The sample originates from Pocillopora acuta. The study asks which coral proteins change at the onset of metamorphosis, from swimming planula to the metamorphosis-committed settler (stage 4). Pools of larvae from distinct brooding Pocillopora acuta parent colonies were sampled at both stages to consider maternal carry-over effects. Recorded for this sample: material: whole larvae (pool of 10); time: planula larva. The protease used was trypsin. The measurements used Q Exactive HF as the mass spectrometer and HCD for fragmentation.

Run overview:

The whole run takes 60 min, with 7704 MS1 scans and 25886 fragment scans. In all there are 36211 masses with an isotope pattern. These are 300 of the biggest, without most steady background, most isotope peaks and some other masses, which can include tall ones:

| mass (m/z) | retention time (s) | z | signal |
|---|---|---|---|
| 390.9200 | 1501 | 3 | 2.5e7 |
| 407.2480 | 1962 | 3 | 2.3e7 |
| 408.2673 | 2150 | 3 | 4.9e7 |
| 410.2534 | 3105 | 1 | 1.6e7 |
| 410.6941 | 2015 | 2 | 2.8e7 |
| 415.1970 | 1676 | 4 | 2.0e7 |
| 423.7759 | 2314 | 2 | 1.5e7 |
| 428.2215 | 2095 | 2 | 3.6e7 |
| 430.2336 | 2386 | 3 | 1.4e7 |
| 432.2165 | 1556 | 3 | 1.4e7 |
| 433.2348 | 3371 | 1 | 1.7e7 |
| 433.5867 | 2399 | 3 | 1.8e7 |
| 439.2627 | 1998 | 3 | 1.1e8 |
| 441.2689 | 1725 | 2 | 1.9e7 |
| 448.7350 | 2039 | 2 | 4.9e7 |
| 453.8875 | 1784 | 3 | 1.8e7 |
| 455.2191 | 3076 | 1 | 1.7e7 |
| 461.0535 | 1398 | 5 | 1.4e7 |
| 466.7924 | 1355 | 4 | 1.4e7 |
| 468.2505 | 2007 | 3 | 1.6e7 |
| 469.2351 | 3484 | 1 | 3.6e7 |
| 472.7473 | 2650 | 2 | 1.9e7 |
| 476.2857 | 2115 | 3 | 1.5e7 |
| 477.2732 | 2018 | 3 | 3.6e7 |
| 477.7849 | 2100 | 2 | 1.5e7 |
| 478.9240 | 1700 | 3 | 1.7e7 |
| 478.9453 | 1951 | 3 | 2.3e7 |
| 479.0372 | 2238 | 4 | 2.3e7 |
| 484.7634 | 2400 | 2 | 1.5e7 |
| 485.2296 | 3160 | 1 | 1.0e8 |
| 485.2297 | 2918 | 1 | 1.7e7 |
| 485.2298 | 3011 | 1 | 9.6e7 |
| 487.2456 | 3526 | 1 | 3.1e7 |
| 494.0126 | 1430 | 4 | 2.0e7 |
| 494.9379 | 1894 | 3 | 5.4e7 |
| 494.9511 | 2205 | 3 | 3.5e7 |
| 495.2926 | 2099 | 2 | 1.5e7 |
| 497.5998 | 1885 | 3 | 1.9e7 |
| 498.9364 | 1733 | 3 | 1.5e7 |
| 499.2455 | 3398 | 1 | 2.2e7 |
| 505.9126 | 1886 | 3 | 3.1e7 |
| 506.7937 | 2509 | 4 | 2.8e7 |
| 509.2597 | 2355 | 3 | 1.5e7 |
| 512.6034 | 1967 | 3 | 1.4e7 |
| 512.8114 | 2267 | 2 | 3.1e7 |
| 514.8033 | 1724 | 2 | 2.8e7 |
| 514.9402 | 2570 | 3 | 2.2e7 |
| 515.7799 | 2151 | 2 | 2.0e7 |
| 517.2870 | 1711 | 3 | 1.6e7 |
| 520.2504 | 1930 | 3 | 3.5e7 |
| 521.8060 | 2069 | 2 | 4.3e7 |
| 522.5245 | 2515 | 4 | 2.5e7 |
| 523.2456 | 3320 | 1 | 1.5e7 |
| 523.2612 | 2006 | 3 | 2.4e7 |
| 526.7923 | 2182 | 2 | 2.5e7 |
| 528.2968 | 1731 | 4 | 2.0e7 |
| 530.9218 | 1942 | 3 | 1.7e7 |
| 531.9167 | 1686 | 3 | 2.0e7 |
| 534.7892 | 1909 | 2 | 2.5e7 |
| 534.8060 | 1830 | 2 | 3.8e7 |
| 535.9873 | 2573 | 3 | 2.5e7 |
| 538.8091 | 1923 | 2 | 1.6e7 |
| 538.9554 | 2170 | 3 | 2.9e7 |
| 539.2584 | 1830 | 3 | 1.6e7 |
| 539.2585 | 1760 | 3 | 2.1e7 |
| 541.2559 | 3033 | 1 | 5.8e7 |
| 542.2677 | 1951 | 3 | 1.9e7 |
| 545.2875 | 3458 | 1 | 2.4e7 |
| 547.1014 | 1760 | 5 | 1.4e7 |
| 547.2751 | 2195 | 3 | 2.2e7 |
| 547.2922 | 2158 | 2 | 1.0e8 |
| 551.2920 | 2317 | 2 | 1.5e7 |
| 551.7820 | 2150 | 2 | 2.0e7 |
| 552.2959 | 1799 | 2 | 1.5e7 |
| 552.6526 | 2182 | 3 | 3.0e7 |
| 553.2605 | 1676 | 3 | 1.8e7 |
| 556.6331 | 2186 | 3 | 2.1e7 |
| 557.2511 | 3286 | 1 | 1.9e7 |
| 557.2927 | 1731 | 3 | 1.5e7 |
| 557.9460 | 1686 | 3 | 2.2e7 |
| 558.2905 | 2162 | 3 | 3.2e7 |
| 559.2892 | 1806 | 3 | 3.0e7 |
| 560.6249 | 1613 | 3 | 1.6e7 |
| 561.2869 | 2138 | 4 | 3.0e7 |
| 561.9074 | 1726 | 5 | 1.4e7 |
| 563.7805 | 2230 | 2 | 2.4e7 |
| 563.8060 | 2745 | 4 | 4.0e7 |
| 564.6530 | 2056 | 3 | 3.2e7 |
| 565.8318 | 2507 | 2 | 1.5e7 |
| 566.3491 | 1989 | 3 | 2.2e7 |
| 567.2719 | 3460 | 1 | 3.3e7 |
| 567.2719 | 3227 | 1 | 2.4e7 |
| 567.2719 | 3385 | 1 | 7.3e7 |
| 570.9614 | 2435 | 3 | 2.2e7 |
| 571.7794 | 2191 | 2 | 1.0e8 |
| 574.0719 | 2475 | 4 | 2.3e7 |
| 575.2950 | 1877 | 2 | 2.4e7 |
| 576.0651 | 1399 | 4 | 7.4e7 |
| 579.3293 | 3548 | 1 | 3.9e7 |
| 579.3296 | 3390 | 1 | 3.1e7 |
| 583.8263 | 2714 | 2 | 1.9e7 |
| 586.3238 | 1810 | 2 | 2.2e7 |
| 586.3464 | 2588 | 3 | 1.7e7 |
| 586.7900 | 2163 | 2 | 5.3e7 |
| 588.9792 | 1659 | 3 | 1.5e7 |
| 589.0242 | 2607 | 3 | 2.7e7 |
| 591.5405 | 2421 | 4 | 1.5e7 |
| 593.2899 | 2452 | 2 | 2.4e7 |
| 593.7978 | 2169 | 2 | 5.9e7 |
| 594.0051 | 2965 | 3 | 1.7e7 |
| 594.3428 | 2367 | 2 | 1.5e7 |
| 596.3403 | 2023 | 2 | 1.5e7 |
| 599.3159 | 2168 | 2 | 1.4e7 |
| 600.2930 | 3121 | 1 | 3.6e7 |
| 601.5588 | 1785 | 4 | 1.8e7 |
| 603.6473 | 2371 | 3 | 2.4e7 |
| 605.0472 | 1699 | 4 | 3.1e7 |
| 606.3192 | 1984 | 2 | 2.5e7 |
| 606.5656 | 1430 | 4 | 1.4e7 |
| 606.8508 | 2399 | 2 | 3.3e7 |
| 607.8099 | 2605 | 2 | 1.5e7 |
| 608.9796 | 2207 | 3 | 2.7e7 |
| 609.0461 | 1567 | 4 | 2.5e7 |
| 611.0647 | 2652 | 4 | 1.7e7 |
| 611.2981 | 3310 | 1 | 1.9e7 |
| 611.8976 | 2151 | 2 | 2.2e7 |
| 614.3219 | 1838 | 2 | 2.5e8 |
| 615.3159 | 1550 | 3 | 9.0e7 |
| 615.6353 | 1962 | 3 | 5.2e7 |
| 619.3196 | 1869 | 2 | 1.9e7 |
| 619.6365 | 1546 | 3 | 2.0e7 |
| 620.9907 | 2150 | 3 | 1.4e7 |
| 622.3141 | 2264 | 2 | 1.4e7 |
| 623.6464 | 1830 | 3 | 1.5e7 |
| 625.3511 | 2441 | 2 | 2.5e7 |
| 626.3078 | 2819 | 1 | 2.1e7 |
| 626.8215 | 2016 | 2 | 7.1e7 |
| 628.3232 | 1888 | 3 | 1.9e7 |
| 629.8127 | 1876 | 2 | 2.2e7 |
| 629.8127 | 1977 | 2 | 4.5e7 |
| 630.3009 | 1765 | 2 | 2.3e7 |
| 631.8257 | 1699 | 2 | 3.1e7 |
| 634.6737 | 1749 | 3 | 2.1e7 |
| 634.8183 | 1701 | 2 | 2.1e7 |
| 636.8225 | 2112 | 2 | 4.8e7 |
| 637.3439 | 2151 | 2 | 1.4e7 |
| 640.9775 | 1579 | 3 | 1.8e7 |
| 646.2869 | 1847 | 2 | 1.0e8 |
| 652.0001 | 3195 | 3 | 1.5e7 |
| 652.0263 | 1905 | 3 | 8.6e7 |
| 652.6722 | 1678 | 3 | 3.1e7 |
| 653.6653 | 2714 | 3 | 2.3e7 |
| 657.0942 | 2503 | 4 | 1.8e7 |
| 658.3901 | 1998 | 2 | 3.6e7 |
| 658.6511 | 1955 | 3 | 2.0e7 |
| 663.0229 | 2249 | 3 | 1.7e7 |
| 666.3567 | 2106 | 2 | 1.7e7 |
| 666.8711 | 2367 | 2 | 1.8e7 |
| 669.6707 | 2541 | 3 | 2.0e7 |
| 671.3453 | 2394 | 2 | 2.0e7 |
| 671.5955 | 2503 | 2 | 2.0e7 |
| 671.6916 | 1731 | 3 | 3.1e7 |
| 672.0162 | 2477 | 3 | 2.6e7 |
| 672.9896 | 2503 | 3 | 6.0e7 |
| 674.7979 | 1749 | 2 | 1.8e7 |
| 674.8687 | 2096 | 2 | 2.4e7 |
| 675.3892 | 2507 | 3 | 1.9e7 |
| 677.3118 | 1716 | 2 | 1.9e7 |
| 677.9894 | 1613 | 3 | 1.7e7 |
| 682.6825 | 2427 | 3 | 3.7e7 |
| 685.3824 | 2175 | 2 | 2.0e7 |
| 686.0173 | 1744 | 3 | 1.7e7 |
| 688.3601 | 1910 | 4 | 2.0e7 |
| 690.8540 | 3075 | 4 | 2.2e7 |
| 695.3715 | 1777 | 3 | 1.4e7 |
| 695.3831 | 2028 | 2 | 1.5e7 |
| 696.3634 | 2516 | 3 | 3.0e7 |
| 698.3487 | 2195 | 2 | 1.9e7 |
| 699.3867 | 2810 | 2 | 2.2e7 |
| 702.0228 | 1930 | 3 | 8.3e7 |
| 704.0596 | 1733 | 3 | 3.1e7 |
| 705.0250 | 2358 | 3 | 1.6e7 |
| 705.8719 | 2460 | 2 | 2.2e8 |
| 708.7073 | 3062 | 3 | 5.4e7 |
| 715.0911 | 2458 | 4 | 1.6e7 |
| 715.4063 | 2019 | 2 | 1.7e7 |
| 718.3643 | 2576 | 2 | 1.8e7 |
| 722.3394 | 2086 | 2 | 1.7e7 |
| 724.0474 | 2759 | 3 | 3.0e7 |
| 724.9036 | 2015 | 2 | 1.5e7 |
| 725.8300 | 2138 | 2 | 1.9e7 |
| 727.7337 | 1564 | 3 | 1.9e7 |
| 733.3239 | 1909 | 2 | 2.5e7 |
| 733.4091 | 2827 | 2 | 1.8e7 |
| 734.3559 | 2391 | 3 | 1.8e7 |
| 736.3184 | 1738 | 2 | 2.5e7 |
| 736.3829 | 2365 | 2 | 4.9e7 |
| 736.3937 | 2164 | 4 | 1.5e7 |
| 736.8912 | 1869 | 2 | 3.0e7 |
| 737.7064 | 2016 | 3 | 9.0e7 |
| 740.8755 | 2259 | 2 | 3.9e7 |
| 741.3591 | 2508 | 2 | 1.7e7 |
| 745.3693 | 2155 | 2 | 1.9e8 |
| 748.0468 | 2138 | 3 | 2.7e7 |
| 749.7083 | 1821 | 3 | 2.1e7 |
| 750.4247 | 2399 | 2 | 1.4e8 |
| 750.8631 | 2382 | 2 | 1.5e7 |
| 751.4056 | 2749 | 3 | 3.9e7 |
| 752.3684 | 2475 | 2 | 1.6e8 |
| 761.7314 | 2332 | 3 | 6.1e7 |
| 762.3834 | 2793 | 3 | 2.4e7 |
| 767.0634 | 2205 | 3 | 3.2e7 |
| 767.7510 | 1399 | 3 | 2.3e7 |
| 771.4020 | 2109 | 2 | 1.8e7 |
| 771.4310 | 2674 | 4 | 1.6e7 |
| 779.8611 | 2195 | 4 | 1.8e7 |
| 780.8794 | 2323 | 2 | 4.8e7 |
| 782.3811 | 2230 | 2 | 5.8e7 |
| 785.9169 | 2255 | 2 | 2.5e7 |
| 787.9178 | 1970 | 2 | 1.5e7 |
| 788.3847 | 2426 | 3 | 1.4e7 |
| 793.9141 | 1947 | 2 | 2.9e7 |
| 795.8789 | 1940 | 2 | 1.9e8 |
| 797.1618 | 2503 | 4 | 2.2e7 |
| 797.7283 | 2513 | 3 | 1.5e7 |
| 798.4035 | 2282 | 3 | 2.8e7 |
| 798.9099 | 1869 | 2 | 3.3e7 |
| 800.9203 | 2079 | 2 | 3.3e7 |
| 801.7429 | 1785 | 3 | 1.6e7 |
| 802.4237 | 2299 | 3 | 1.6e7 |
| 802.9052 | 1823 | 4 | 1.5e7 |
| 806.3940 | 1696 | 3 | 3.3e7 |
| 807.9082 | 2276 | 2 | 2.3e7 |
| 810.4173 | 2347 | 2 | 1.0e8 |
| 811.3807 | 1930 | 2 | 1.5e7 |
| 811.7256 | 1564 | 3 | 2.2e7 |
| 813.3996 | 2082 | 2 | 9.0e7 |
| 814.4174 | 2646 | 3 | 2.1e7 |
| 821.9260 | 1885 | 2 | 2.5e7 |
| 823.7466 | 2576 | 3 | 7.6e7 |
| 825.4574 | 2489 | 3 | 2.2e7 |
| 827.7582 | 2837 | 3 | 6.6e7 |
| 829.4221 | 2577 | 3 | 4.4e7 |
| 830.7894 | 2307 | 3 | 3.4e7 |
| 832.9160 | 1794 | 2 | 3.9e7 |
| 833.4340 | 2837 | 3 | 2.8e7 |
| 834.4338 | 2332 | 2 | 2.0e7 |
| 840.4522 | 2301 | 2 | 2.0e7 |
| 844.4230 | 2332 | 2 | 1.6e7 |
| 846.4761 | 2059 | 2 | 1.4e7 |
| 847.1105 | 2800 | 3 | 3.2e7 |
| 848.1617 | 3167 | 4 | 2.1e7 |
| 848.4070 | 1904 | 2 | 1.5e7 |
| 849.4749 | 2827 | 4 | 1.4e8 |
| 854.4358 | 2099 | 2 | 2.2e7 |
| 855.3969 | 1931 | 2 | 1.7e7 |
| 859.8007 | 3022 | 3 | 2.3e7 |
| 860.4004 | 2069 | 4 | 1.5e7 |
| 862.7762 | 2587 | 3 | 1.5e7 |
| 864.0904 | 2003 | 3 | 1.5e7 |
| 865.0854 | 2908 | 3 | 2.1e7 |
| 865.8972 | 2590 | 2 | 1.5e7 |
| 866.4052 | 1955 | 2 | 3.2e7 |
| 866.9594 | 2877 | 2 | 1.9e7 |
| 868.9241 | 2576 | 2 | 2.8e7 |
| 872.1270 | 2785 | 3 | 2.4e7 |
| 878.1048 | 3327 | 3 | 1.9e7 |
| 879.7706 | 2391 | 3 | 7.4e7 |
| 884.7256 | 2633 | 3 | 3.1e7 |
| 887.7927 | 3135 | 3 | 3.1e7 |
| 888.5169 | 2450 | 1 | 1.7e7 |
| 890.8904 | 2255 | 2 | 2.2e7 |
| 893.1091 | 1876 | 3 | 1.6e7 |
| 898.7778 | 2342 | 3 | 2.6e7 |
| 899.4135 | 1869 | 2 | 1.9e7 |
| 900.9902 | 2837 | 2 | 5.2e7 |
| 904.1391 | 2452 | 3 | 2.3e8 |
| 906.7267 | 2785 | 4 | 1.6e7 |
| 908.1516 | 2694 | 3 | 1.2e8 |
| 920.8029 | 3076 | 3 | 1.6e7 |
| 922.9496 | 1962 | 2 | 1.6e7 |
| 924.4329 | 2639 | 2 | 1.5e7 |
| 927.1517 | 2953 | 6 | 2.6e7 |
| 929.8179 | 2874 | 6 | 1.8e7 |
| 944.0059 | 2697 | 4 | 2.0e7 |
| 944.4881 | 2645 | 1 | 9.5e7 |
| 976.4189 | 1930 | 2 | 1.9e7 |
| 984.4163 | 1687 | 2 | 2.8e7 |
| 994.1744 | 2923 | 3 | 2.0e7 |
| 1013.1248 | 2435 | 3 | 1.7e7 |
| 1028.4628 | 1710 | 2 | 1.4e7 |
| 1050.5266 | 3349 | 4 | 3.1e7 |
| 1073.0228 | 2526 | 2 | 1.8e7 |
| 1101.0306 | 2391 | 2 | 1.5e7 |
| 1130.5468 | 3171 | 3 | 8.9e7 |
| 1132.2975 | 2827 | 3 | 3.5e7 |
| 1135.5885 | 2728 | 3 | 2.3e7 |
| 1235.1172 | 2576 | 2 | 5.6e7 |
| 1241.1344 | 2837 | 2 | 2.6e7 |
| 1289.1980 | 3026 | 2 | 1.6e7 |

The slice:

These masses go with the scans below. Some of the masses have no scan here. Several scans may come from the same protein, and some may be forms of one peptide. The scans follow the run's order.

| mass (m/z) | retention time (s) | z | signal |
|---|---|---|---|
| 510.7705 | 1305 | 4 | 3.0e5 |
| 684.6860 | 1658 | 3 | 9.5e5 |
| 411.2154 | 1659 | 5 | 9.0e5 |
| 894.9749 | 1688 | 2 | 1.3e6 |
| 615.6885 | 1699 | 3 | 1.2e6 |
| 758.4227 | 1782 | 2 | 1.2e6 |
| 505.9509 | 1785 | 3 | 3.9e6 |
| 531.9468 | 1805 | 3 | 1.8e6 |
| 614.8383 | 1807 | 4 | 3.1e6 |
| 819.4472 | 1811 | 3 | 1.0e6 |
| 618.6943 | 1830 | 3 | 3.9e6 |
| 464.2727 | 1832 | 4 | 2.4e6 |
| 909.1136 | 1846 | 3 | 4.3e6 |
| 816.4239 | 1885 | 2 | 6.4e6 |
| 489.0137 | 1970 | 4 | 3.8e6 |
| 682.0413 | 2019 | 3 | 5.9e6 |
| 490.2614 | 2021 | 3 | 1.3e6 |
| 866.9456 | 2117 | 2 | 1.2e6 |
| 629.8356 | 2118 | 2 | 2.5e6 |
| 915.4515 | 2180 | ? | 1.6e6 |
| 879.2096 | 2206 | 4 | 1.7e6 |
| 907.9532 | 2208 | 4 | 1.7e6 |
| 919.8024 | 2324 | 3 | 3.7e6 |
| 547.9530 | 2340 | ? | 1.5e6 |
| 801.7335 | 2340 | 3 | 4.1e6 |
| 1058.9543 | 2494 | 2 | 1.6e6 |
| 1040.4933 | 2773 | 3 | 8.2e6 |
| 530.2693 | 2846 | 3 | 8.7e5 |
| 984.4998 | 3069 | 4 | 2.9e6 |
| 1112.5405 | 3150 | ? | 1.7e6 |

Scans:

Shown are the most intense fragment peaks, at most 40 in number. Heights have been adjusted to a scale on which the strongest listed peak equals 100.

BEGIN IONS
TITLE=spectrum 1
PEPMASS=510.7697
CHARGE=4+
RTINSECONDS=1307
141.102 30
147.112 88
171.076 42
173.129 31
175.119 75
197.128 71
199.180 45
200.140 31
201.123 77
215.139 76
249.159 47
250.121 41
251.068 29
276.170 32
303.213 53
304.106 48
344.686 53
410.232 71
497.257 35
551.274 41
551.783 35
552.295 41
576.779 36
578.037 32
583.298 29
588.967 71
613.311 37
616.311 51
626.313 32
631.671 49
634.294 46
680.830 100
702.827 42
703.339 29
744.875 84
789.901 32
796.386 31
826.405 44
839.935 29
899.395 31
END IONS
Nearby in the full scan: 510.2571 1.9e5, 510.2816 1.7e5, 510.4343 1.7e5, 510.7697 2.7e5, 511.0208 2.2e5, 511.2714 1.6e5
Annotated peaks: 147.112 = y1+ +K, 250.121 = y2+ +C, 551.783 = y10++, 616.311 = y11++ +E, 680.830 = y12++ +E, 744.875 = y13++ +K, 826.405 = y14++ +Y, 551.274 = y14+++, 588.967 = y15+++ +L, 631.671 = y16+++ +K, 276.170 = b2+ +FK, 789.901 = b13++
Leading candidate: FKLYKEESNRPGEVICK
Match probability: 0.90

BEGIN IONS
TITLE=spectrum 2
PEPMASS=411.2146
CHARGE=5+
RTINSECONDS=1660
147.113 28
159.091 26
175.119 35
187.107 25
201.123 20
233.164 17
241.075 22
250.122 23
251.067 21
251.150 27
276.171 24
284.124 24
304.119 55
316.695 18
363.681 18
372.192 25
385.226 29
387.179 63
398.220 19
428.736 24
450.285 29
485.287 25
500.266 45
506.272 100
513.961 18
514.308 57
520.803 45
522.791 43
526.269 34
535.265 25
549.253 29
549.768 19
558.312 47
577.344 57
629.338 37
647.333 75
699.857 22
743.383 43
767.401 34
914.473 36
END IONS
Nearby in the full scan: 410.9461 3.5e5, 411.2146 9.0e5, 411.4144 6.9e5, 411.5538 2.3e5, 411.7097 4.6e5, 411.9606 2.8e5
Annotated peaks: 147.113 = y1+ +K, 514.308 = y5+, 629.338 = y6+ +D, 743.383 = y7+ +N, 372.192 = y7++, 428.736 = y8++ +I, 549.253 = b9++, 363.681 = y7-NH3++, 159.091 = immonium W
Leading candidate: SDQKHWPFAVINDGGRPK
Match probability: 0.90

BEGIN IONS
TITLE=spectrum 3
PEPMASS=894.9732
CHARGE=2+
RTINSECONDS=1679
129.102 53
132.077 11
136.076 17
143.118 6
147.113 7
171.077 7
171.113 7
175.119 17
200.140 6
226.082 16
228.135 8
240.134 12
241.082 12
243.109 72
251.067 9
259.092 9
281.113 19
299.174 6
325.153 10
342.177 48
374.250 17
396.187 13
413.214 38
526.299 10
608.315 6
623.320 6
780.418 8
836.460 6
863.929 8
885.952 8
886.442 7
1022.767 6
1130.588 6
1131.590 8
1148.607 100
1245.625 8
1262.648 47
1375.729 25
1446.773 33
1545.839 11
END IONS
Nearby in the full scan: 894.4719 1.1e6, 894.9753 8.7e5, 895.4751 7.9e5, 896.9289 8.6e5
Annotated peaks: 175.119 = y1+ +R, 374.250 = y3+ +AK, 836.460 = y7+, 1148.607 = y10+ +PTN, 1262.648 = y11+ +N, 1375.729 = y12+ +L, 1446.773 = y13+ +A, 1545.839 = y14+ +V, 243.109 = b2+ +NQ, 342.177 = b3+ +V, 413.214 = b4+ +A, 526.299 = b5+ +L, 1130.588 = y10-H2O+, 1245.625 = y11-NH3+, 226.082 = b2-NH3+, 325.153 = b3-NH3+, 396.187 = b4-NH3+, 623.320 = b6-NH3+, 885.952 = p-NH3++, 143.118 = VA-CO internal, 171.113 = VA internal, 200.140 = AK internal, 228.135 = QV internal, 299.174 = QVA internal, 1131.590 = y10-H2O+ isotope
Leading candidate: NQVALNPTNTVFDAKR at M+1
Match probability: 0.99

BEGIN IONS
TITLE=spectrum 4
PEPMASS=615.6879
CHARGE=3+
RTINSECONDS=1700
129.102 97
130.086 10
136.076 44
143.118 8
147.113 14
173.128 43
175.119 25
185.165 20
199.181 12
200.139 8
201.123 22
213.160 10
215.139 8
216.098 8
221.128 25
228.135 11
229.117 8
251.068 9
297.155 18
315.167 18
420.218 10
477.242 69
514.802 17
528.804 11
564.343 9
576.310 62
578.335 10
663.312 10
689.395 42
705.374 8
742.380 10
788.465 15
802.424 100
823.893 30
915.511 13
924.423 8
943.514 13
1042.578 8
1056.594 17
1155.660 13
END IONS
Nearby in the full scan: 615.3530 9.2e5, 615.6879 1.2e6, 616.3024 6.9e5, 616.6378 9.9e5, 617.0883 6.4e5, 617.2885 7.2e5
Annotated peaks: 175.119 = y1+ +R, 420.218 = y4+ +GST, 477.242 = y5+ +G, 576.310 = y6+ +V, 689.395 = y7+ +L, 788.465 = y8+ +V, 201.123 = b2+ +LS, 943.514 = b8+, 1056.594 = b9+ +I, 528.804 = b9++, 1155.660 = b10+ +V, 578.335 = b10++, 173.128 = a2+, 915.511 = a8+
Leading candidate: LSKEKIDEIVLVGGSTR at M+1
Match probability: 0.99

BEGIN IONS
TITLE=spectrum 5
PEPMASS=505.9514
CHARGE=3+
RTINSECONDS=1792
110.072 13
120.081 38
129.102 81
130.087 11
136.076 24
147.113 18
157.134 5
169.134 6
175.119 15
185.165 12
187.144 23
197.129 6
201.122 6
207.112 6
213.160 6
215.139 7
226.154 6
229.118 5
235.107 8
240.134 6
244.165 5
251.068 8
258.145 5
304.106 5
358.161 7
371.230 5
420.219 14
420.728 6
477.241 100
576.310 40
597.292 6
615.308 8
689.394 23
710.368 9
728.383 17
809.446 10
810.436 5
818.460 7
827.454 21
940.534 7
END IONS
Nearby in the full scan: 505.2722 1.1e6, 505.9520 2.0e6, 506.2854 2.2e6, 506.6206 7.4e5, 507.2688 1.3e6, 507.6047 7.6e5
Annotated peaks: 175.119 = y1+ +R, 420.219 = y4+ +GST, 477.241 = y5+ +G, 576.310 = y6+ +V, 689.394 = y7+ +L, 258.145 = b2+ +EK, 371.230 = b3+ +I, 728.383 = b6+ +DEI, 827.454 = b7+ +V, 940.534 = b8+ +L, 240.134 = b2-H2O+, 597.292 = b5-H2O+, 710.368 = b6-H2O+, 809.446 = b7-H2O+, 185.165 = IV-CO internal, 201.122 = ID-CO internal, 213.160 = IV internal, 229.118 = ID internal, 358.161 = IDE internal
Leading candidate: EKIDEIVLVGGSTR
Match probability: 0.99

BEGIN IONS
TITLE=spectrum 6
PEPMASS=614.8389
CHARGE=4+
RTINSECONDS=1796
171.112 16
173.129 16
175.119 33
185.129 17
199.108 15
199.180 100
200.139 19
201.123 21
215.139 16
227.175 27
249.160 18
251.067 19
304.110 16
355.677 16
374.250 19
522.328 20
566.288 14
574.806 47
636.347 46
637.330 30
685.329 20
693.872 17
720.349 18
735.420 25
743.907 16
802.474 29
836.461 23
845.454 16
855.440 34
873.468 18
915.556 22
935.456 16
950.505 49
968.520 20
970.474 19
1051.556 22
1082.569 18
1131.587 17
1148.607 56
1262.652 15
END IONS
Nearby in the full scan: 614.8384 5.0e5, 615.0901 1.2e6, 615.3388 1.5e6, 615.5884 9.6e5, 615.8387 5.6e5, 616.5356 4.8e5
Annotated peaks: 175.119 = y1+ +R, 374.250 = y3+ +AK, 636.347 = y5+ +FD, 735.420 = y6+ +V, 836.461 = y7+ +T, 950.505 = y8+ +N, 1051.556 = y9+ +T, 1148.607 = y10+ +P, 574.806 = y10++, 1262.652 = y11+ +N, 227.175 = b2+ +LI, 1131.587 = y10-NH3+, 566.288 = y10-NH3++, 199.180 = a2+, 171.112 = IG internal, 173.129 = TV-CO internal, 185.129 = AL internal, 199.108 = PT internal, 200.139 = AK internal, 201.123 = TV internal
Leading candidate: LIGDAAKNQVALNPTNTVFDAKR
Match probability: 0.90

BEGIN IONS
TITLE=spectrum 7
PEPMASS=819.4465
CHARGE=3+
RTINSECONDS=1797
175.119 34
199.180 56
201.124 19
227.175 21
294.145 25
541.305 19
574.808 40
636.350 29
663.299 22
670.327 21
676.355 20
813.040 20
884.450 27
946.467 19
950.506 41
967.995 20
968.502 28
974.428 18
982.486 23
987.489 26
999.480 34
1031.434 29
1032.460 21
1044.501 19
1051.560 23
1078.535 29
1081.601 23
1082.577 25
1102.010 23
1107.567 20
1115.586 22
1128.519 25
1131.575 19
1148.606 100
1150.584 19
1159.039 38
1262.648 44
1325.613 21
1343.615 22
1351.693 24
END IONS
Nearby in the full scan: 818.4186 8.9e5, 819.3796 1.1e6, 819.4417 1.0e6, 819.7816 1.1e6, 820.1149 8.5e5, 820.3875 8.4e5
Same neutral mass as scan 6, at another charge and at about the same time. Shared peaks include that scan's b2+, y1+, y5+, y8+, y9+, y10+, y10++ and y11+.
Annotated peaks: 175.119 = y1+ +R, 636.350 = y5+, 950.506 = y8+ +NTV, 1051.560 = y9+ +T, 1148.606 = y10+ +P, 574.808 = y10++, 1262.648 = y11+ +N, 1115.586 = y21++, 227.175 = b2+ +LI, 541.305 = b6+, 1081.601 = b11+, 1131.575 = y10-NH3+, 199.180 = a2+, 201.124 = TV internal
Leading candidate: LIGDAAKNQVALNPTNTVFDAKR
Match probability: 0.90

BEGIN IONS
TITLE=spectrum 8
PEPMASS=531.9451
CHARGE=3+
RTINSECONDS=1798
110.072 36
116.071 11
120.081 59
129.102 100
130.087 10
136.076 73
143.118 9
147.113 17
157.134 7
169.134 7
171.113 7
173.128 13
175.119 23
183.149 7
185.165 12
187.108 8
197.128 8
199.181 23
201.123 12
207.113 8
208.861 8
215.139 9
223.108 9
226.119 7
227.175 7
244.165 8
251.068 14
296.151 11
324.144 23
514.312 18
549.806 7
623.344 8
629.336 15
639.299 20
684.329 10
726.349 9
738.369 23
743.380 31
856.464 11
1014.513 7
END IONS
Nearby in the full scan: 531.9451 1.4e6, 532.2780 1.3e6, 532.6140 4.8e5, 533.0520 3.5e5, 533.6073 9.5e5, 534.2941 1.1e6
Relative to scan 2, this peptide measures about 458.22 Da lighter. The peaks in common include that scan's y1+, y5+, y6+ and y7+.
Annotated peaks: 147.113 = y1+ +K, 244.165 = y2+ +P, 514.312 = y5+ +GGR, 629.336 = y6+ +D, 743.380 = y7+ +N, 856.464 = y8+ +I, 324.144 = b2+ +HW, 639.299 = b5+ +PFA, 738.369 = b6+ +V, 129.102 = y1-H2O+, 130.087 = y1-NH3+, 726.349 = y7-NH3+, 296.151 = a2+, 143.118 = AV-CO internal, 171.113 = AV internal, 110.072 = immonium H, 120.081 = immonium F
Leading candidate: HWPFAVINDGGRPK
Match probability: 0.99

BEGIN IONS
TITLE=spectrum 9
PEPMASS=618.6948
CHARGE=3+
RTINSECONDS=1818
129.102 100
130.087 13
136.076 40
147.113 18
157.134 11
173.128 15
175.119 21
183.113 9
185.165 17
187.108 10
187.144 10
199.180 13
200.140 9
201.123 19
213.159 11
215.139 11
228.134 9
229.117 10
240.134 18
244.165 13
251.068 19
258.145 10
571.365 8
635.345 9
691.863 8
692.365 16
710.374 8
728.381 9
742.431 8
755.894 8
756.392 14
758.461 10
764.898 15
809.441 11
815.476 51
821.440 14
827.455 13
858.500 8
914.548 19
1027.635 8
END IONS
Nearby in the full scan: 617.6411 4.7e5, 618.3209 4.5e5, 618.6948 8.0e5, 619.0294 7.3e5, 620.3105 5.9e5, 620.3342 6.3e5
Compared with scan 5, the neutral mass is about 338.23 Da heavier. Recurring here: that scan's b2+, b6+ and b7+. Moved by the same mass: that scan's y4+ to 758.461 (y7+ here), y5+ to 815.476 (y8+ here), y6+ to 914.548 (y9+ here), y7+ to 1027.635 (y10+ here).
Annotated peaks: 147.113 = y1+ +K, 244.165 = y2+ +P, 758.461 = y7+, 815.476 = y8+ +G, 914.548 = y9+ +V, 1027.635 = y10+ +L, 742.431 = y14++, 258.145 = b2+ +EK, 728.381 = b6+, 827.455 = b7+ +V, 129.102 = y1-H2O+, 130.087 = y1-NH3+, 240.134 = b2-H2O+, 710.374 = b6-H2O+, 809.441 = b7-H2O+
Leading candidate: EKIDEIVLVGGSTRIPK
Match probability: 0.99

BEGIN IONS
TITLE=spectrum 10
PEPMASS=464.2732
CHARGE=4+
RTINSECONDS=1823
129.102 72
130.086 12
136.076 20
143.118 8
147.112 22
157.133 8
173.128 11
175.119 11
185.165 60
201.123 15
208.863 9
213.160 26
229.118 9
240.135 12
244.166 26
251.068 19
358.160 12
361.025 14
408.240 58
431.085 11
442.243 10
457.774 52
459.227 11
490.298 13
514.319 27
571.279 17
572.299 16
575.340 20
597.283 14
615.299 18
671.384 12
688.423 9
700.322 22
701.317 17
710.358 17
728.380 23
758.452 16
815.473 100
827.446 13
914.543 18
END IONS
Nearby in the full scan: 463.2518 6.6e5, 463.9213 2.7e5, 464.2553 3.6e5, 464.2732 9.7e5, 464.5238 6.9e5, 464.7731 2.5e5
The same neutral mass as scan 9, in a different charge state and at about the same time. Recurring here: that scan's b6+, b7+, y1+, y2+, y7+, y8+ and y9+.
Annotated peaks: 147.112 = y1+ +K, 244.166 = y2+ +P, 758.452 = y7+, 815.473 = y8+ +G, 408.240 = y8++, 914.543 = y9+ +V, 457.774 = y9++, 514.319 = y10++ +L, 615.299 = b5+, 728.380 = b6+ +I, 827.446 = b7+ +V, 129.102 = y1-H2O+, 130.086 = y1-NH3+, 240.135 = b2-H2O+, 597.283 = b5-H2O+, 185.165 = IV-CO internal, 201.123 = ID-CO internal, 213.160 = IV internal, 229.118 = ID internal, 358.160 = IDE internal
Leading candidate: EKIDEIVLVGGSTRIPK
Match probability: 0.99

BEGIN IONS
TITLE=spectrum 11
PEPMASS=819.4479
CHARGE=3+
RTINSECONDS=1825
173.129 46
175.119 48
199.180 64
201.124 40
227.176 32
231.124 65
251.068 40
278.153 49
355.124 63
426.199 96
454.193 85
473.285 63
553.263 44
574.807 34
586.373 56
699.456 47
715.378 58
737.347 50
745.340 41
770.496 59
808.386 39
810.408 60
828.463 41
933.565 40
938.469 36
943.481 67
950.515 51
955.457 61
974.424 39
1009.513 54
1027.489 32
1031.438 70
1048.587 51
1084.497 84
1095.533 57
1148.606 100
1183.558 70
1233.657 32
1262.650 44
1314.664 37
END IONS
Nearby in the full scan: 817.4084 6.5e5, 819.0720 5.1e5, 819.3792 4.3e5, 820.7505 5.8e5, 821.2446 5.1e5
Same precursor as scan 7 and at about the same time. The peaks in common include that scan's b2+, y1+, y8+, y10+, y10++ and y11+.
Annotated peaks: 175.119 = y1+ +R, 950.515 = y8+, 1148.606 = y10+ +PT, 574.807 = y10++, 1262.650 = y11+ +N, 227.176 = b2+ +LI, 715.378 = y13-NH3++, 199.180 = a2+
Leading candidate: LIGDAAKNQVALNPTNTVFDAKR
Match probability: 0.60
Other possibilities: something unlisted, 0.40

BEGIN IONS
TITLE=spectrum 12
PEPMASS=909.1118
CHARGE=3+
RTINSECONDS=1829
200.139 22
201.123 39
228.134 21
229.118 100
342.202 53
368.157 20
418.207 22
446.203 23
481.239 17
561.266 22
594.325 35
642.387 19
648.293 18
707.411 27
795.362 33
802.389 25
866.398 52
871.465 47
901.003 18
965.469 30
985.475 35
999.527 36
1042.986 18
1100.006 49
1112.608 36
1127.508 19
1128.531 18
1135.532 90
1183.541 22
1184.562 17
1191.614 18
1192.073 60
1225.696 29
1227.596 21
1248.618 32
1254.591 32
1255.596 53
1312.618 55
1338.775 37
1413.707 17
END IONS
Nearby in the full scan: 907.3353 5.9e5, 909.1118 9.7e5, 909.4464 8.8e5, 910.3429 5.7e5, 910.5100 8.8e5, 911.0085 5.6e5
Annotated peaks: 418.207 = y3+ +NER, 648.293 = y5+ +TE, 795.362 = y6+ +F, 866.398 = y7+ +A, 965.469 = y8+ +V, 1128.531 = y9+ +Y, 1312.618 = y11+ +PS, 985.475 = y17++, 1042.986 = y18++ +D, 1100.006 = y19++ +N, 1135.532 = y20++ +A, 1192.073 = y21++ +I, 1248.618 = y22++ +I, 229.118 = b2+ +VE, 342.202 = b3+ +I, 1183.541 = y21-NH3++, 201.123 = a2+
Leading candidate: VEIIANDQGNRTTPSYVAFTENER at M+1
Match probability: 0.99

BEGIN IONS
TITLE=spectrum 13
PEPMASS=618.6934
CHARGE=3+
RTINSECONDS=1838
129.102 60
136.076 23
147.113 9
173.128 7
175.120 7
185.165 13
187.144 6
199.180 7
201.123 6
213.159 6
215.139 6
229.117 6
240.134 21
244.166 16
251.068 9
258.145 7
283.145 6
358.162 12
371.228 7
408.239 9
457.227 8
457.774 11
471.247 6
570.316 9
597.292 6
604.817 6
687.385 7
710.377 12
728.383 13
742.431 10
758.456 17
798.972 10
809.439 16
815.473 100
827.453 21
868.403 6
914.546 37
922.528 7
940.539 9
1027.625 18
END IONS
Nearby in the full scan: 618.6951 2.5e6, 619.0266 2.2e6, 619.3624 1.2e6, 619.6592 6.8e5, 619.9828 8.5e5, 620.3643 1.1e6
Same precursor as scan 9 and at about the same time. Shared peaks include that scan's b7+, y1+, y2+, y7+, y8+, y9+, y10+ and y14++.
Annotated peaks: 147.113 = y1+ +K, 244.166 = y2+ +P, 758.456 = y7+, 815.473 = y8+ +G, 408.239 = y8++, 914.546 = y9+ +V, 457.774 = y9++, 1027.625 = y10+ +L, 742.431 = y14++, 798.972 = y15++ +I, 258.145 = b2+ +EK, 371.228 = b3+ +I, 728.383 = b6+ +DEI, 827.453 = b7+ +V, 940.539 = b8+ +L, 129.102 = y1-H2O+, 240.134 = b2-H2O+, 597.292 = b5-H2O+, 710.377 = b6-H2O+, 809.439 = b7-H2O+, 922.528 = b8-H2O+, 185.165 = IV-CO internal, 201.123 = ID-CO internal, 213.159 = IV internal, 229.117 = ID internal, 358.162 = IDE internal, 457.227 = DEIV internal, 471.247 = IDEI internal
Leading candidate: EKIDEIVLVGGSTRIPK
Match probability: 0.99

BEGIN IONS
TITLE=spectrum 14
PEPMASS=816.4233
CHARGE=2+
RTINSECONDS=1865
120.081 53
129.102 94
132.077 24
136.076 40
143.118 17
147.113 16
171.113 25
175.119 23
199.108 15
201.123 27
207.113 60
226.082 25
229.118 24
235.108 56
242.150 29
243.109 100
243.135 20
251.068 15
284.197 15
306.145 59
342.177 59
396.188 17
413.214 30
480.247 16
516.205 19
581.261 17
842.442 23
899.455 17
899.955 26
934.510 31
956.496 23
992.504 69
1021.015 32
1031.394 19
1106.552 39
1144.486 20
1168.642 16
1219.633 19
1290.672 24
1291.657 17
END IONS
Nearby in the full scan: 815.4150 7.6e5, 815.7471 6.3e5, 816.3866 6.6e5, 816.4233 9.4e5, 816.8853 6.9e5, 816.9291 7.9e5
Annotated peaks: 147.113 = y1+ +K, 480.247 = y4+ +FDA, 992.504 = y9+, 1106.552 = y10+ +N, 1219.633 = y11+ +L, 1290.672 = y12+ +A, 243.109 = b2+ +NQ, 342.177 = b3+ +V, 413.214 = b4+ +A, 129.102 = y1-H2O+, 201.123 = y2-NH3+, 226.082 = b2-NH3+, 396.188 = b4-NH3+, 284.197 = VAL internal, 120.081 = immonium F
Leading candidate: NQVALNPTNTVFDAK
Match probability: 0.99

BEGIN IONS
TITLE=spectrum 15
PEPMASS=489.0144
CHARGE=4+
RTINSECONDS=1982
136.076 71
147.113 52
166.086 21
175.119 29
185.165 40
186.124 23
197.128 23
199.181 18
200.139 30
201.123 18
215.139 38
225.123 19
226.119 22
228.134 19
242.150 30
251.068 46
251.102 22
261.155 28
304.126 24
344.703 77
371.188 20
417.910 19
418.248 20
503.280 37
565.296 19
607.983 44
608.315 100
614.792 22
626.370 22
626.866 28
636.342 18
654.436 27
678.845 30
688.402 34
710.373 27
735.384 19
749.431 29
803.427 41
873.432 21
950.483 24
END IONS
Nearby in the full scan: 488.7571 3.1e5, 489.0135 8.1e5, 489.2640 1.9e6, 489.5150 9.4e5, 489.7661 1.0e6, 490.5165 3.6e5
Annotated peaks: 147.113 = y1+ +K, 261.155 = y2+ +N, 503.280 = y4+ +EL, 688.402 = y6+ +GK, 344.703 = y6++, 803.427 = y7+ +D, 950.483 = y8+ +F, 614.792 = y10++ +DY, 678.845 = y11++ +K, 735.384 = y12++ +L, 242.150 = b2+ +IQ, 371.188 = b3+ +E, 225.123 = b2-NH3+, 186.124 = GK internal, 200.139 = LN-CO internal, 228.134 = LN internal, 136.076 = immonium Y
Leading candidate: IQELLKDYFDGKELNK
Match probability: 0.99

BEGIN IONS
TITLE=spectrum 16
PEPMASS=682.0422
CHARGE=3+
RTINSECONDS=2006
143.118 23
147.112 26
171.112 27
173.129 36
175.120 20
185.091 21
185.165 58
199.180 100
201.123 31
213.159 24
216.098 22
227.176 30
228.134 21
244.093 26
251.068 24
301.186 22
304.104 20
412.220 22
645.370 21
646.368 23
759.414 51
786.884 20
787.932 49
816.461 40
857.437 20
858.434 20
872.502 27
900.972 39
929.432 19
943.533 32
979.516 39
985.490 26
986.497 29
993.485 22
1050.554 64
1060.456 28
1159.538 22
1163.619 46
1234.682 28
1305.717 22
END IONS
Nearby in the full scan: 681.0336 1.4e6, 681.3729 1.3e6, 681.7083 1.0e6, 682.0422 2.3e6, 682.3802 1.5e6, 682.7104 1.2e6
Annotated peaks: 147.112 = y1+ +K, 816.461 = y8+, 979.516 = y9+ +Y, 1050.554 = y10+ +A, 1163.619 = y11+ +I, 1234.682 = y12+ +A, 1305.717 = y13+ +A, 787.932 = y16++ +PTA, 227.176 = b2+ +II, 201.123 = y2-NH3+, 900.972 = y18-NH3++, 199.180 = a2+, 143.118 = GL-CO internal, 171.112 = GL internal, 216.098 = NE-CO internal, 228.134 = IN internal, 244.093 = NE internal, 412.220 = PTAAA internal
Leading candidate: IINEPTAAAIAYGLDKNAAK
Match probability: 0.90

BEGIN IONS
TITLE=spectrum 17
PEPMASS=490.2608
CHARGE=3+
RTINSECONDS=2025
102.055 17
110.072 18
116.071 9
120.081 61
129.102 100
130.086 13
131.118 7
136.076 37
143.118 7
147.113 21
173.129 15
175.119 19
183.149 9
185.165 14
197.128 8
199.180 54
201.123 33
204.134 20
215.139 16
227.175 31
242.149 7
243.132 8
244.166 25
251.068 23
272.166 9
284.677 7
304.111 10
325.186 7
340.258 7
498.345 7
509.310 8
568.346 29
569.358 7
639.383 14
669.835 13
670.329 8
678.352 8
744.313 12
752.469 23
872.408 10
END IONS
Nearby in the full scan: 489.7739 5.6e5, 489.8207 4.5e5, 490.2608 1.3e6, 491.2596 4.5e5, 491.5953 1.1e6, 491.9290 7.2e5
Against scan 15, the neutral mass is about 484.27 Da lighter. The peaks in common include scan 15's b2+ and y1+. Moved by the same mass: that scan's y6+ to 204.134 (y2+ here).
Annotated peaks: 147.113 = y1+ +K, 204.134 = y2+ +G, 744.313 = y6+, 872.408 = y7+ +K, 678.352 = y11++, 242.149 = b2+ +IQ, 129.102 = y1-H2O+, 130.086 = y1-NH3+, 669.835 = y11-NH3++, 102.055 = immonium E, 120.081 = immonium F, 136.076 = immonium Y
Leading candidate: IQELLKDYFDGK
Match probability: 0.99

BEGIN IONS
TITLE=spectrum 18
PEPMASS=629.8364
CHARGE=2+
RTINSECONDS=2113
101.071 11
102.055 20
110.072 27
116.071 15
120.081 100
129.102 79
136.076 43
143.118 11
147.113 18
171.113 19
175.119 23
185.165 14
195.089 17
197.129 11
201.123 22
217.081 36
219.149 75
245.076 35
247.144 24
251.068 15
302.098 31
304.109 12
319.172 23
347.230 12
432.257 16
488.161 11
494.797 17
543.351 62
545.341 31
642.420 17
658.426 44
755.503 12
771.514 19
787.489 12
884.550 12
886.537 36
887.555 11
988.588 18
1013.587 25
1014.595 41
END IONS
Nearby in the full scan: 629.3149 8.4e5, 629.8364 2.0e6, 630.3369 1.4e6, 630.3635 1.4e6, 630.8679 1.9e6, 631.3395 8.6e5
Annotated peaks: 175.119 = y1+ +R, 319.172 = y3+ +GS, 432.257 = y4+ +I, 545.341 = y5+ +L, 658.426 = y6+ +I, 771.514 = y7+ +I, 886.537 = y8+ +D, 1014.595 = y10+ +GA, 245.076 = b2+ +DE, 302.098 = b3+ +G, 488.161 = b5+ +AD, 217.081 = a2+, 102.055 = immonium E
Leading candidate: DEGADIILIGSR
Match probability: 0.99
Likely co-fragmented peptide: FVEEIVPVTVK [z=2] - 147.113 = y1+, 247.144 = b2+, 347.230 = y3+, 543.351 = y5+, 642.420 = y6+, 755.503 = y7+, 884.550 = y8+, 1013.587 = y9+

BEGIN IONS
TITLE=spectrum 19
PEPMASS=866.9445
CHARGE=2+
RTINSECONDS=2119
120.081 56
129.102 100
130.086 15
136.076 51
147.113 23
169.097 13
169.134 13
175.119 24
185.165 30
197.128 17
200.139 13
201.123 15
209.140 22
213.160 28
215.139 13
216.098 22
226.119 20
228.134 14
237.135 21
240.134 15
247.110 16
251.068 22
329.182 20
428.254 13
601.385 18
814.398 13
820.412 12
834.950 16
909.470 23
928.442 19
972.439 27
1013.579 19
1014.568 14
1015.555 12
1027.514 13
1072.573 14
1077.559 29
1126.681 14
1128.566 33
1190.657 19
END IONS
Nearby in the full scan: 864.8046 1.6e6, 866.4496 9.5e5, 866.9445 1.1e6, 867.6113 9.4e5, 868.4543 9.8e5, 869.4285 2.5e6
Annotated peaks: 147.113 = y1+ +K, 129.102 = y1-H2O+, 130.086 = y1-NH3+, 834.950 = p-CH4SO++, 120.081 = immonium F
Leading candidate: KSFFAEEISSM(+15.99)VLTK
Match probability: 0.60
Other possibilities: something unlisted, 0.40

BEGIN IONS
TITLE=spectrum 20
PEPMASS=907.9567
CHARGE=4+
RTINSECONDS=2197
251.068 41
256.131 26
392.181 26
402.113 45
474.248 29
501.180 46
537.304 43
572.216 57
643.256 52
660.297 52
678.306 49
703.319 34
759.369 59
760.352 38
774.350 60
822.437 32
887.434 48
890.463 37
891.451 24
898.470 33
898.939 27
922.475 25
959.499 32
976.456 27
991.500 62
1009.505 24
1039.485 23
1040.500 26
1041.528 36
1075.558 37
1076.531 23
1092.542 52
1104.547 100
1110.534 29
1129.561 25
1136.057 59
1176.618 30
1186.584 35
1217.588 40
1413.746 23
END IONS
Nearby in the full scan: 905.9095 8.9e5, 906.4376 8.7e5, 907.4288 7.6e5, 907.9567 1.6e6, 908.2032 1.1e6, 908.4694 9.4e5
Annotated peaks: 474.248 = y4+, 703.319 = y6+ +ND, 774.350 = y7+ +A, 887.434 = y8+ +I, 1129.561 = y10+ +EI, 1413.746 = y13+ +GKV, 991.500 = y18++, 1092.542 = y20++ +CV, 1136.057 = y21++ +S, 1217.588 = y22++ +Y, 256.131 = b3+ +PGT, 537.304 = b6+ +PAI, 822.437 = b9+ +GID, 959.499 = y18-CH4SO++, 1176.618 = b13-H2O+
Leading candidate: PGTPAIGIDLGTTYSCVGVM[+15.9949]QHGKVEIIANDQGNR at M+1
Match probability: 0.90

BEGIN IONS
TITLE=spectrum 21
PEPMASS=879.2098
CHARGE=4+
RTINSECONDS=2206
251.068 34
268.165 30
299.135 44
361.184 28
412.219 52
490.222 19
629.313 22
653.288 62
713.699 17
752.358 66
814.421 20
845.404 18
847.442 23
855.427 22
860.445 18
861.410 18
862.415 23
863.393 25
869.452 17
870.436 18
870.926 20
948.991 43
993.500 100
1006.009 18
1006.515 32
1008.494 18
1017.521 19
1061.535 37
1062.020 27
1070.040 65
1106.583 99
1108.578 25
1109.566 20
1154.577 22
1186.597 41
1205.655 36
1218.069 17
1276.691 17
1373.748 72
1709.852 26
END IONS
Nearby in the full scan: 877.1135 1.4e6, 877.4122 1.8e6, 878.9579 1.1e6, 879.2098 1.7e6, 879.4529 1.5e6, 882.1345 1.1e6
Annotated peaks: 361.184 = y3+ +GER, 490.222 = y4+ +E, 653.288 = y5+ +Y, 752.358 = y6+ +V, 993.500 = y8+ +IQ, 1106.583 = y9+ +L, 1205.655 = y10+ +V, 1276.691 = y11+ +A, 1373.748 = y12+ +P, 948.991 = b17++, 1006.009 = b18++ +N, 1070.040 = b19++ +Q, 713.699 = b19+++, 862.415 = y7-H2O+, 863.393 = y7-NH3+, 299.135 = b3-H2O+, 412.219 = b4-H2O+, 847.442 = b15-NH3++, 1061.535 = b19-NH3++, 1109.566 = b20-H2O++, 268.165 = PAV internal, 1006.515 = b18++ isotope
Leading candidate: NTTIPTKKSQVFTTYADNQPAVLIQVYEGER at M+2
Match probability: 0.90

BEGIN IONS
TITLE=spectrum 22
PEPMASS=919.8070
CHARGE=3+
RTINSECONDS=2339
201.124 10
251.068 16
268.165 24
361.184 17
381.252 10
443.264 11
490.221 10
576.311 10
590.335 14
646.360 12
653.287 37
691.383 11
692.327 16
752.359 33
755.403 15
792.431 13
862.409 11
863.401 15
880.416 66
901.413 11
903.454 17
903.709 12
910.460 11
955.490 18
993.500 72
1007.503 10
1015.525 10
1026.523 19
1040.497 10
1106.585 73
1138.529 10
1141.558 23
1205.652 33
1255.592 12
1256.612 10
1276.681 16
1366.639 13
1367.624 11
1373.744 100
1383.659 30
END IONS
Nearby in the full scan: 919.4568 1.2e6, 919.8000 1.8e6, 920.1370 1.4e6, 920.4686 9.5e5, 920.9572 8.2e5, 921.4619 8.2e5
Annotated peaks: 361.184 = y3+ +GER, 490.221 = y4+ +E, 653.287 = y5+ +Y, 752.359 = y6+ +V, 880.416 = y7+ +Q, 993.500 = y8+ +I, 1106.585 = y9+ +L, 1205.652 = y10+ +V, 1276.681 = y11+ +A, 1373.744 = y12+ +P, 443.264 = b4+, 590.335 = b5+ +F, 691.383 = b6+ +T, 792.431 = b7+ +T, 955.490 = b8+ +Y, 1026.523 = b9+ +A, 1141.558 = b10+ +D, 1255.592 = b11+ +N, 1383.659 = b12+ +Q, 692.327 = b12++, 862.409 = y7-H2O+, 863.401 = y7-NH3+, 1366.639 = b12-NH3+, 268.165 = PAV internal, 381.252 = PAVL internal
Leading candidate: KSQVFTTYADNQPAVLIQVYEGER at M+1
Match probability: 0.99

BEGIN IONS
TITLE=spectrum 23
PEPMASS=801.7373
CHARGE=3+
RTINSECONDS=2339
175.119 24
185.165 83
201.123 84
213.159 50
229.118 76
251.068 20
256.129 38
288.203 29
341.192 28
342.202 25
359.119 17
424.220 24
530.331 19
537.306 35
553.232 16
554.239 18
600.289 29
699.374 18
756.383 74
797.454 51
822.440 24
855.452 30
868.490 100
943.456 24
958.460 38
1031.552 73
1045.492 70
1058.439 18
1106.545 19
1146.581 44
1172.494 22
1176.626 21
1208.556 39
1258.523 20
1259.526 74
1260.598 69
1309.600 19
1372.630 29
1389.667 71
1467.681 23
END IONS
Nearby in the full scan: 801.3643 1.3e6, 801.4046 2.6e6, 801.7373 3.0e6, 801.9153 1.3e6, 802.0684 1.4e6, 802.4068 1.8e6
Annotated peaks: 341.192 = y3+ +HGK, 600.289 = y5+ +MQ, 756.383 = y7+ +GV, 855.452 = y8+ +V, 958.460 = y9+ +C, 1045.492 = y10+ +S, 1208.556 = y11+ +Y, 1309.600 = y12+ +T, 1467.681 = y14+ +GT, 256.129 = b3+ +PGT, 424.220 = b5+ +PA, 537.306 = b6+ +I, 822.440 = b9+ +GID, 1176.626 = b13-H2O+, 342.202 = IDL internal
Leading candidate: PGTPAIGIDLGTTYSCVGVMQHGK at M+1
Match probability: 0.90

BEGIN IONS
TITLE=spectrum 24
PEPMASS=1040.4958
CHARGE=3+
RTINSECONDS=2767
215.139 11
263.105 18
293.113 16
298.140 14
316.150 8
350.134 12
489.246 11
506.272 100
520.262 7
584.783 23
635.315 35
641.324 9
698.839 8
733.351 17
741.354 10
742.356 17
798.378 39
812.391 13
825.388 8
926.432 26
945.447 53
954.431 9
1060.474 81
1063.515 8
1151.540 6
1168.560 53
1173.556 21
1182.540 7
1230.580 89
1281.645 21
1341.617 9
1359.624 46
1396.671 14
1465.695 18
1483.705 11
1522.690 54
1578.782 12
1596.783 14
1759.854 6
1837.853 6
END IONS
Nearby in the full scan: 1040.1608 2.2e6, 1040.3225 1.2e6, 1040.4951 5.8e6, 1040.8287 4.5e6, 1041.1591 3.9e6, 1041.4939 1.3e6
Annotated peaks: 506.272 = y4+, 635.315 = y5+ +E, 798.378 = y6+ +Y, 945.447 = y7+ +F, 1060.474 = y8+ +D, 1173.556 = y9+ +I, 1230.580 = y10+ +G, 1359.624 = y11+ +E, 1522.690 = y12+ +Y, 215.139 = b2+ +TL, 741.354 = b7+, 812.391 = b8+ +A, 926.432 = b9+ +N, 520.262 = b10++ +I, 1168.560 = b11+ +E, 584.783 = b11++, 1281.645 = b12+ +I, 641.324 = b12++, 1396.671 = b13+ +D, 698.839 = b13++, 1483.705 = b14+ +S, 742.356 = b14++, 1596.783 = b15+ +L, 1759.854 = b16+ +Y, 489.246 = y4-NH3+, 1341.617 = y11-H2O+, 1151.540 = b11-NH3+, 1465.695 = b14-H2O+, 733.351 = b14-H2O++, 1578.782 = b15-H2O+, 293.113 = YE internal, 298.140 = IDS-H2O internal, 316.150 = IDS internal, 350.134 = YEG internal
Leading candidate: TLSSSHQANIEIDSLYEGIDFYEPFSR at M+1
Match probability: 0.99

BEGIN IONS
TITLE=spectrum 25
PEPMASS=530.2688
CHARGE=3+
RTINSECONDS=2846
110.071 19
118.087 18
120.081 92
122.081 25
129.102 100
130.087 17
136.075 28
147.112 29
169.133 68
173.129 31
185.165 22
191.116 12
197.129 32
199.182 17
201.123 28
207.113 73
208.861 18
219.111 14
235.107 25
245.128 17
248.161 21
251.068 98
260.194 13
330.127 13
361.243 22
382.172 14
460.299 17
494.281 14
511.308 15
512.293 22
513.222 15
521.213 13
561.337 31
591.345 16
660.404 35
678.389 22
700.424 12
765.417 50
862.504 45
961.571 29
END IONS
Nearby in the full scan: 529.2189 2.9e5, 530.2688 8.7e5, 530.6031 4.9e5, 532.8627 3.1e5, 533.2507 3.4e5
Annotated peaks: 147.112 = y1+ +K, 248.161 = y2+ +T, 361.243 = y3+ +L, 591.345 = y5+ +MV, 678.389 = y6+ +S, 765.417 = y7+ +S, 235.107 = b2+ +SF, 382.172 = b3+ +F, 129.102 = y1-H2O+, 130.087 = y1-NH3+, 207.113 = a2+, 330.127 = AEE internal, 120.081 = immonium F
Leading candidate: SFFAEEISSMVLTK
Match probability: 0.99

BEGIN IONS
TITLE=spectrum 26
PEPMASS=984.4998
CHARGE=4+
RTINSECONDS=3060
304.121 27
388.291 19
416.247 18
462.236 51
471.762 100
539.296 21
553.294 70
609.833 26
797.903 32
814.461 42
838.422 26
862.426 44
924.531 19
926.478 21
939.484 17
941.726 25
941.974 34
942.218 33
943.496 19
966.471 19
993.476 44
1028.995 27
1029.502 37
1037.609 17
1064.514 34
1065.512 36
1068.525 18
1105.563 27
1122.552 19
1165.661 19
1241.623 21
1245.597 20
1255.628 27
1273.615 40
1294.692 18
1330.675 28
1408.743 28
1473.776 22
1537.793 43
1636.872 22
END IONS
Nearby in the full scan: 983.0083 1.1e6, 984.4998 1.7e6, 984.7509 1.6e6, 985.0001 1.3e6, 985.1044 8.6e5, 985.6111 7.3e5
Annotated peaks: 388.291 = y3+ +KLK, 924.531 = y7+, 1037.609 = y8+ +L, 1165.661 = y9+ +Q, 1294.692 = y10+ +E, 1408.743 = y11+ +N, 1537.793 = y12+ +E, 1636.872 = y13+ +V, 1273.615 = y22++, 462.236 = b5-NH3+, 416.247 = b9-NH3++
Leading candidate: GVPPQLAKGHQYLGGFDEFDAAVENEQLM(+15.99)EFLKLK
Match probability: 0.90

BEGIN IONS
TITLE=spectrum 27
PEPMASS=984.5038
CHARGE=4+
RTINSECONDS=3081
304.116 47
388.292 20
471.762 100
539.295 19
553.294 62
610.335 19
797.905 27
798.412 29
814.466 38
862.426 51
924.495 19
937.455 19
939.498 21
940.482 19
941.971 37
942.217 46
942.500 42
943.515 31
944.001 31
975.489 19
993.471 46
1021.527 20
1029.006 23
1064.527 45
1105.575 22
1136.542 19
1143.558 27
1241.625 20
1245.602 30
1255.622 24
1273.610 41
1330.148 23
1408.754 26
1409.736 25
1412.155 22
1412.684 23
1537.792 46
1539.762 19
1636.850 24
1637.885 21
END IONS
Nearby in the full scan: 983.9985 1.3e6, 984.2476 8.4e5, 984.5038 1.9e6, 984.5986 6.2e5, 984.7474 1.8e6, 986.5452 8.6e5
The same precursor as scan 26 and at about the same time. Recurring here: that scan's y3+, y11+, y12+, y13+ and y22++.
Annotated peaks: 388.292 = y3+ +KLK, 1408.754 = y11+, 1537.792 = y12+ +E, 1636.850 = y13+ +V, 1273.610 = y22++, 1330.148 = y23++ +L, 1021.527 = b19++, 1255.622 = b24-NH3++
Leading candidate: GVPPQLAKGHQYLGGFDEFDAAVENEQLM(+15.99)EFLKLK
Match probability: 0.60
Other possibilities: something unlisted, 0.40

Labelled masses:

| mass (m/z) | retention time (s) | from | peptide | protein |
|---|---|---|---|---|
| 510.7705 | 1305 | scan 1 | FKLYKEESNRPGEVICK | UspA domain-containing protein (A0A3M6T932) |
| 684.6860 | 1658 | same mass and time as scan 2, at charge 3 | SDQKHWPFAVINDGGRPK | Heat shock protein 70 (A0AAU9VQS2) |
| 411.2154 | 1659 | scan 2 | SDQKHWPFAVINDGGRPK | Heat shock protein 70 (A0AAU9VQS2) |
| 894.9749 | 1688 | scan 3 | NQVALNPTNTVFDAKR at M+1 | Heat shock protein 70 (A0AAU9VQS2) |
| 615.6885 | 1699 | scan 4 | LSKEKIDEIVLVGGSTR at M+1 | Heat shock protein 70 (A0AAU9VQS2) |
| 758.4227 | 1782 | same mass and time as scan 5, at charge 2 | EKIDEIVLVGGSTR | Heat shock protein 70 (A0AAU9VQS2) |
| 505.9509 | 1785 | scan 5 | EKIDEIVLVGGSTR | Heat shock protein 70 (A0AAU9VQS2) |
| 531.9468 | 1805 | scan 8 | HWPFAVINDGGRPK | Heat shock protein 70 (A0AAU9VQS2) |
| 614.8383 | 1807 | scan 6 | LIGDAAKNQVALNPTNTVFDAKR | Heat shock protein 70 (A0AAU9VQS2) |
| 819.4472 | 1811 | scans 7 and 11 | LIGDAAKNQVALNPTNTVFDAKR | Heat shock protein 70 (A0AAU9VQS2) |
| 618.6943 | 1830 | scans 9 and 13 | EKIDEIVLVGGSTRIPK | Heat shock protein 70 (A0AAU9VQS2) |
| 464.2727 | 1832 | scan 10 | EKIDEIVLVGGSTRIPK | Heat shock protein 70 (A0AAU9VQS2) |
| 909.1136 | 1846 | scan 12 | VEIIANDQGNRTTPSYVAFTENER at M+1 | Heat shock protein 70 (A0AAU9VQS2) |
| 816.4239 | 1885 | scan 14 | NQVALNPTNTVFDAK | Heat shock protein 70 (A0AAU9VQS2) |
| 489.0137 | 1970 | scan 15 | IQELLKDYFDGKELNK | Heat shock protein 70 (A0AAU9VQS2) |
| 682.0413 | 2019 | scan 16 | IINEPTAAAIAYGLDKNAAK | Heat shock protein 70 (A0AAU9VQS2) |
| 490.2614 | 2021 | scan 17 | IQELLKDYFDGK | Heat shock protein 70 (A0AAU9VQS2) |
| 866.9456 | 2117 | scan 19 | KSFFAEEISSM(+15.99)VLTK (uncertain) | Heat shock protein 70 (A0AAU9VQS2), if the peptide is right |
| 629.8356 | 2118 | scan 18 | DEGADIILIGSR | UspA domain-containing protein (A0A3M6T932) |
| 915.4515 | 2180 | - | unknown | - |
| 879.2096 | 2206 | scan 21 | NTTIPTKKSQVFTTYADNQPAVLIQVYEGER at M+2 | Heat shock protein 70 (A0AAU9VQS2) |
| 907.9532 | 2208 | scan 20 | PGTPAIGIDLGTTYSCVGVM[+15.9949]QHGKVEIIANDQGNR at M+1 | Heat shock protein 70 (A0AAU9VQS2) |
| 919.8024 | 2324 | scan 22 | KSQVFTTYADNQPAVLIQVYEGER at M+1 | Heat shock protein 70 (A0AAU9VQS2) |
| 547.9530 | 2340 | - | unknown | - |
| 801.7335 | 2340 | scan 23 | PGTPAIGIDLGTTYSCVGVMQHGK at M+1 | Heat shock protein 70 (A0AAU9VQS2) |
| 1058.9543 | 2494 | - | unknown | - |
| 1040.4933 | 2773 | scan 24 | TLSSSHQANIEIDSLYEGIDFYEPFSR at M+1 | Heat shock protein 70 (A0AAU9VQS2) |
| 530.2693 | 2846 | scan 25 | SFFAEEISSMVLTK | Heat shock protein 70 (A0AAU9VQS2) |
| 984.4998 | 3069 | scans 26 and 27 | GVPPQLAKGHQYLGGFDEFDAAVENEQLM(+15.99)EFLKLK | SH3 domain-binding glutamic acid-rich-like protein (A0AAU9VNB9) |
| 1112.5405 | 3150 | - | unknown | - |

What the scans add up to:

- Scans 1 and 18: 2 peptides of UspA domain-containing protein (pdam_00007095, A0A3M6T932, Pocillopora damicornis). These scans cover residues 95-111 and 115-126 of its 347 residues.
- Scans 2, 3, 4, 5, 6, 7, 8, 9, 10, 12, 13, 14, 15, 16, 17, 20, 21, 22, 23, 24 and 25: 18 peptides of Heat shock protein 70 (PMEA_00010932, A0AAU9VQS2, Pocillopora meandrina). These scans cover residues 2-72, 85-102, 113-126, 172-191, 275-301, 328-363 and 419-449 of its 656 residues. Scans 11 and 19 may belong here too.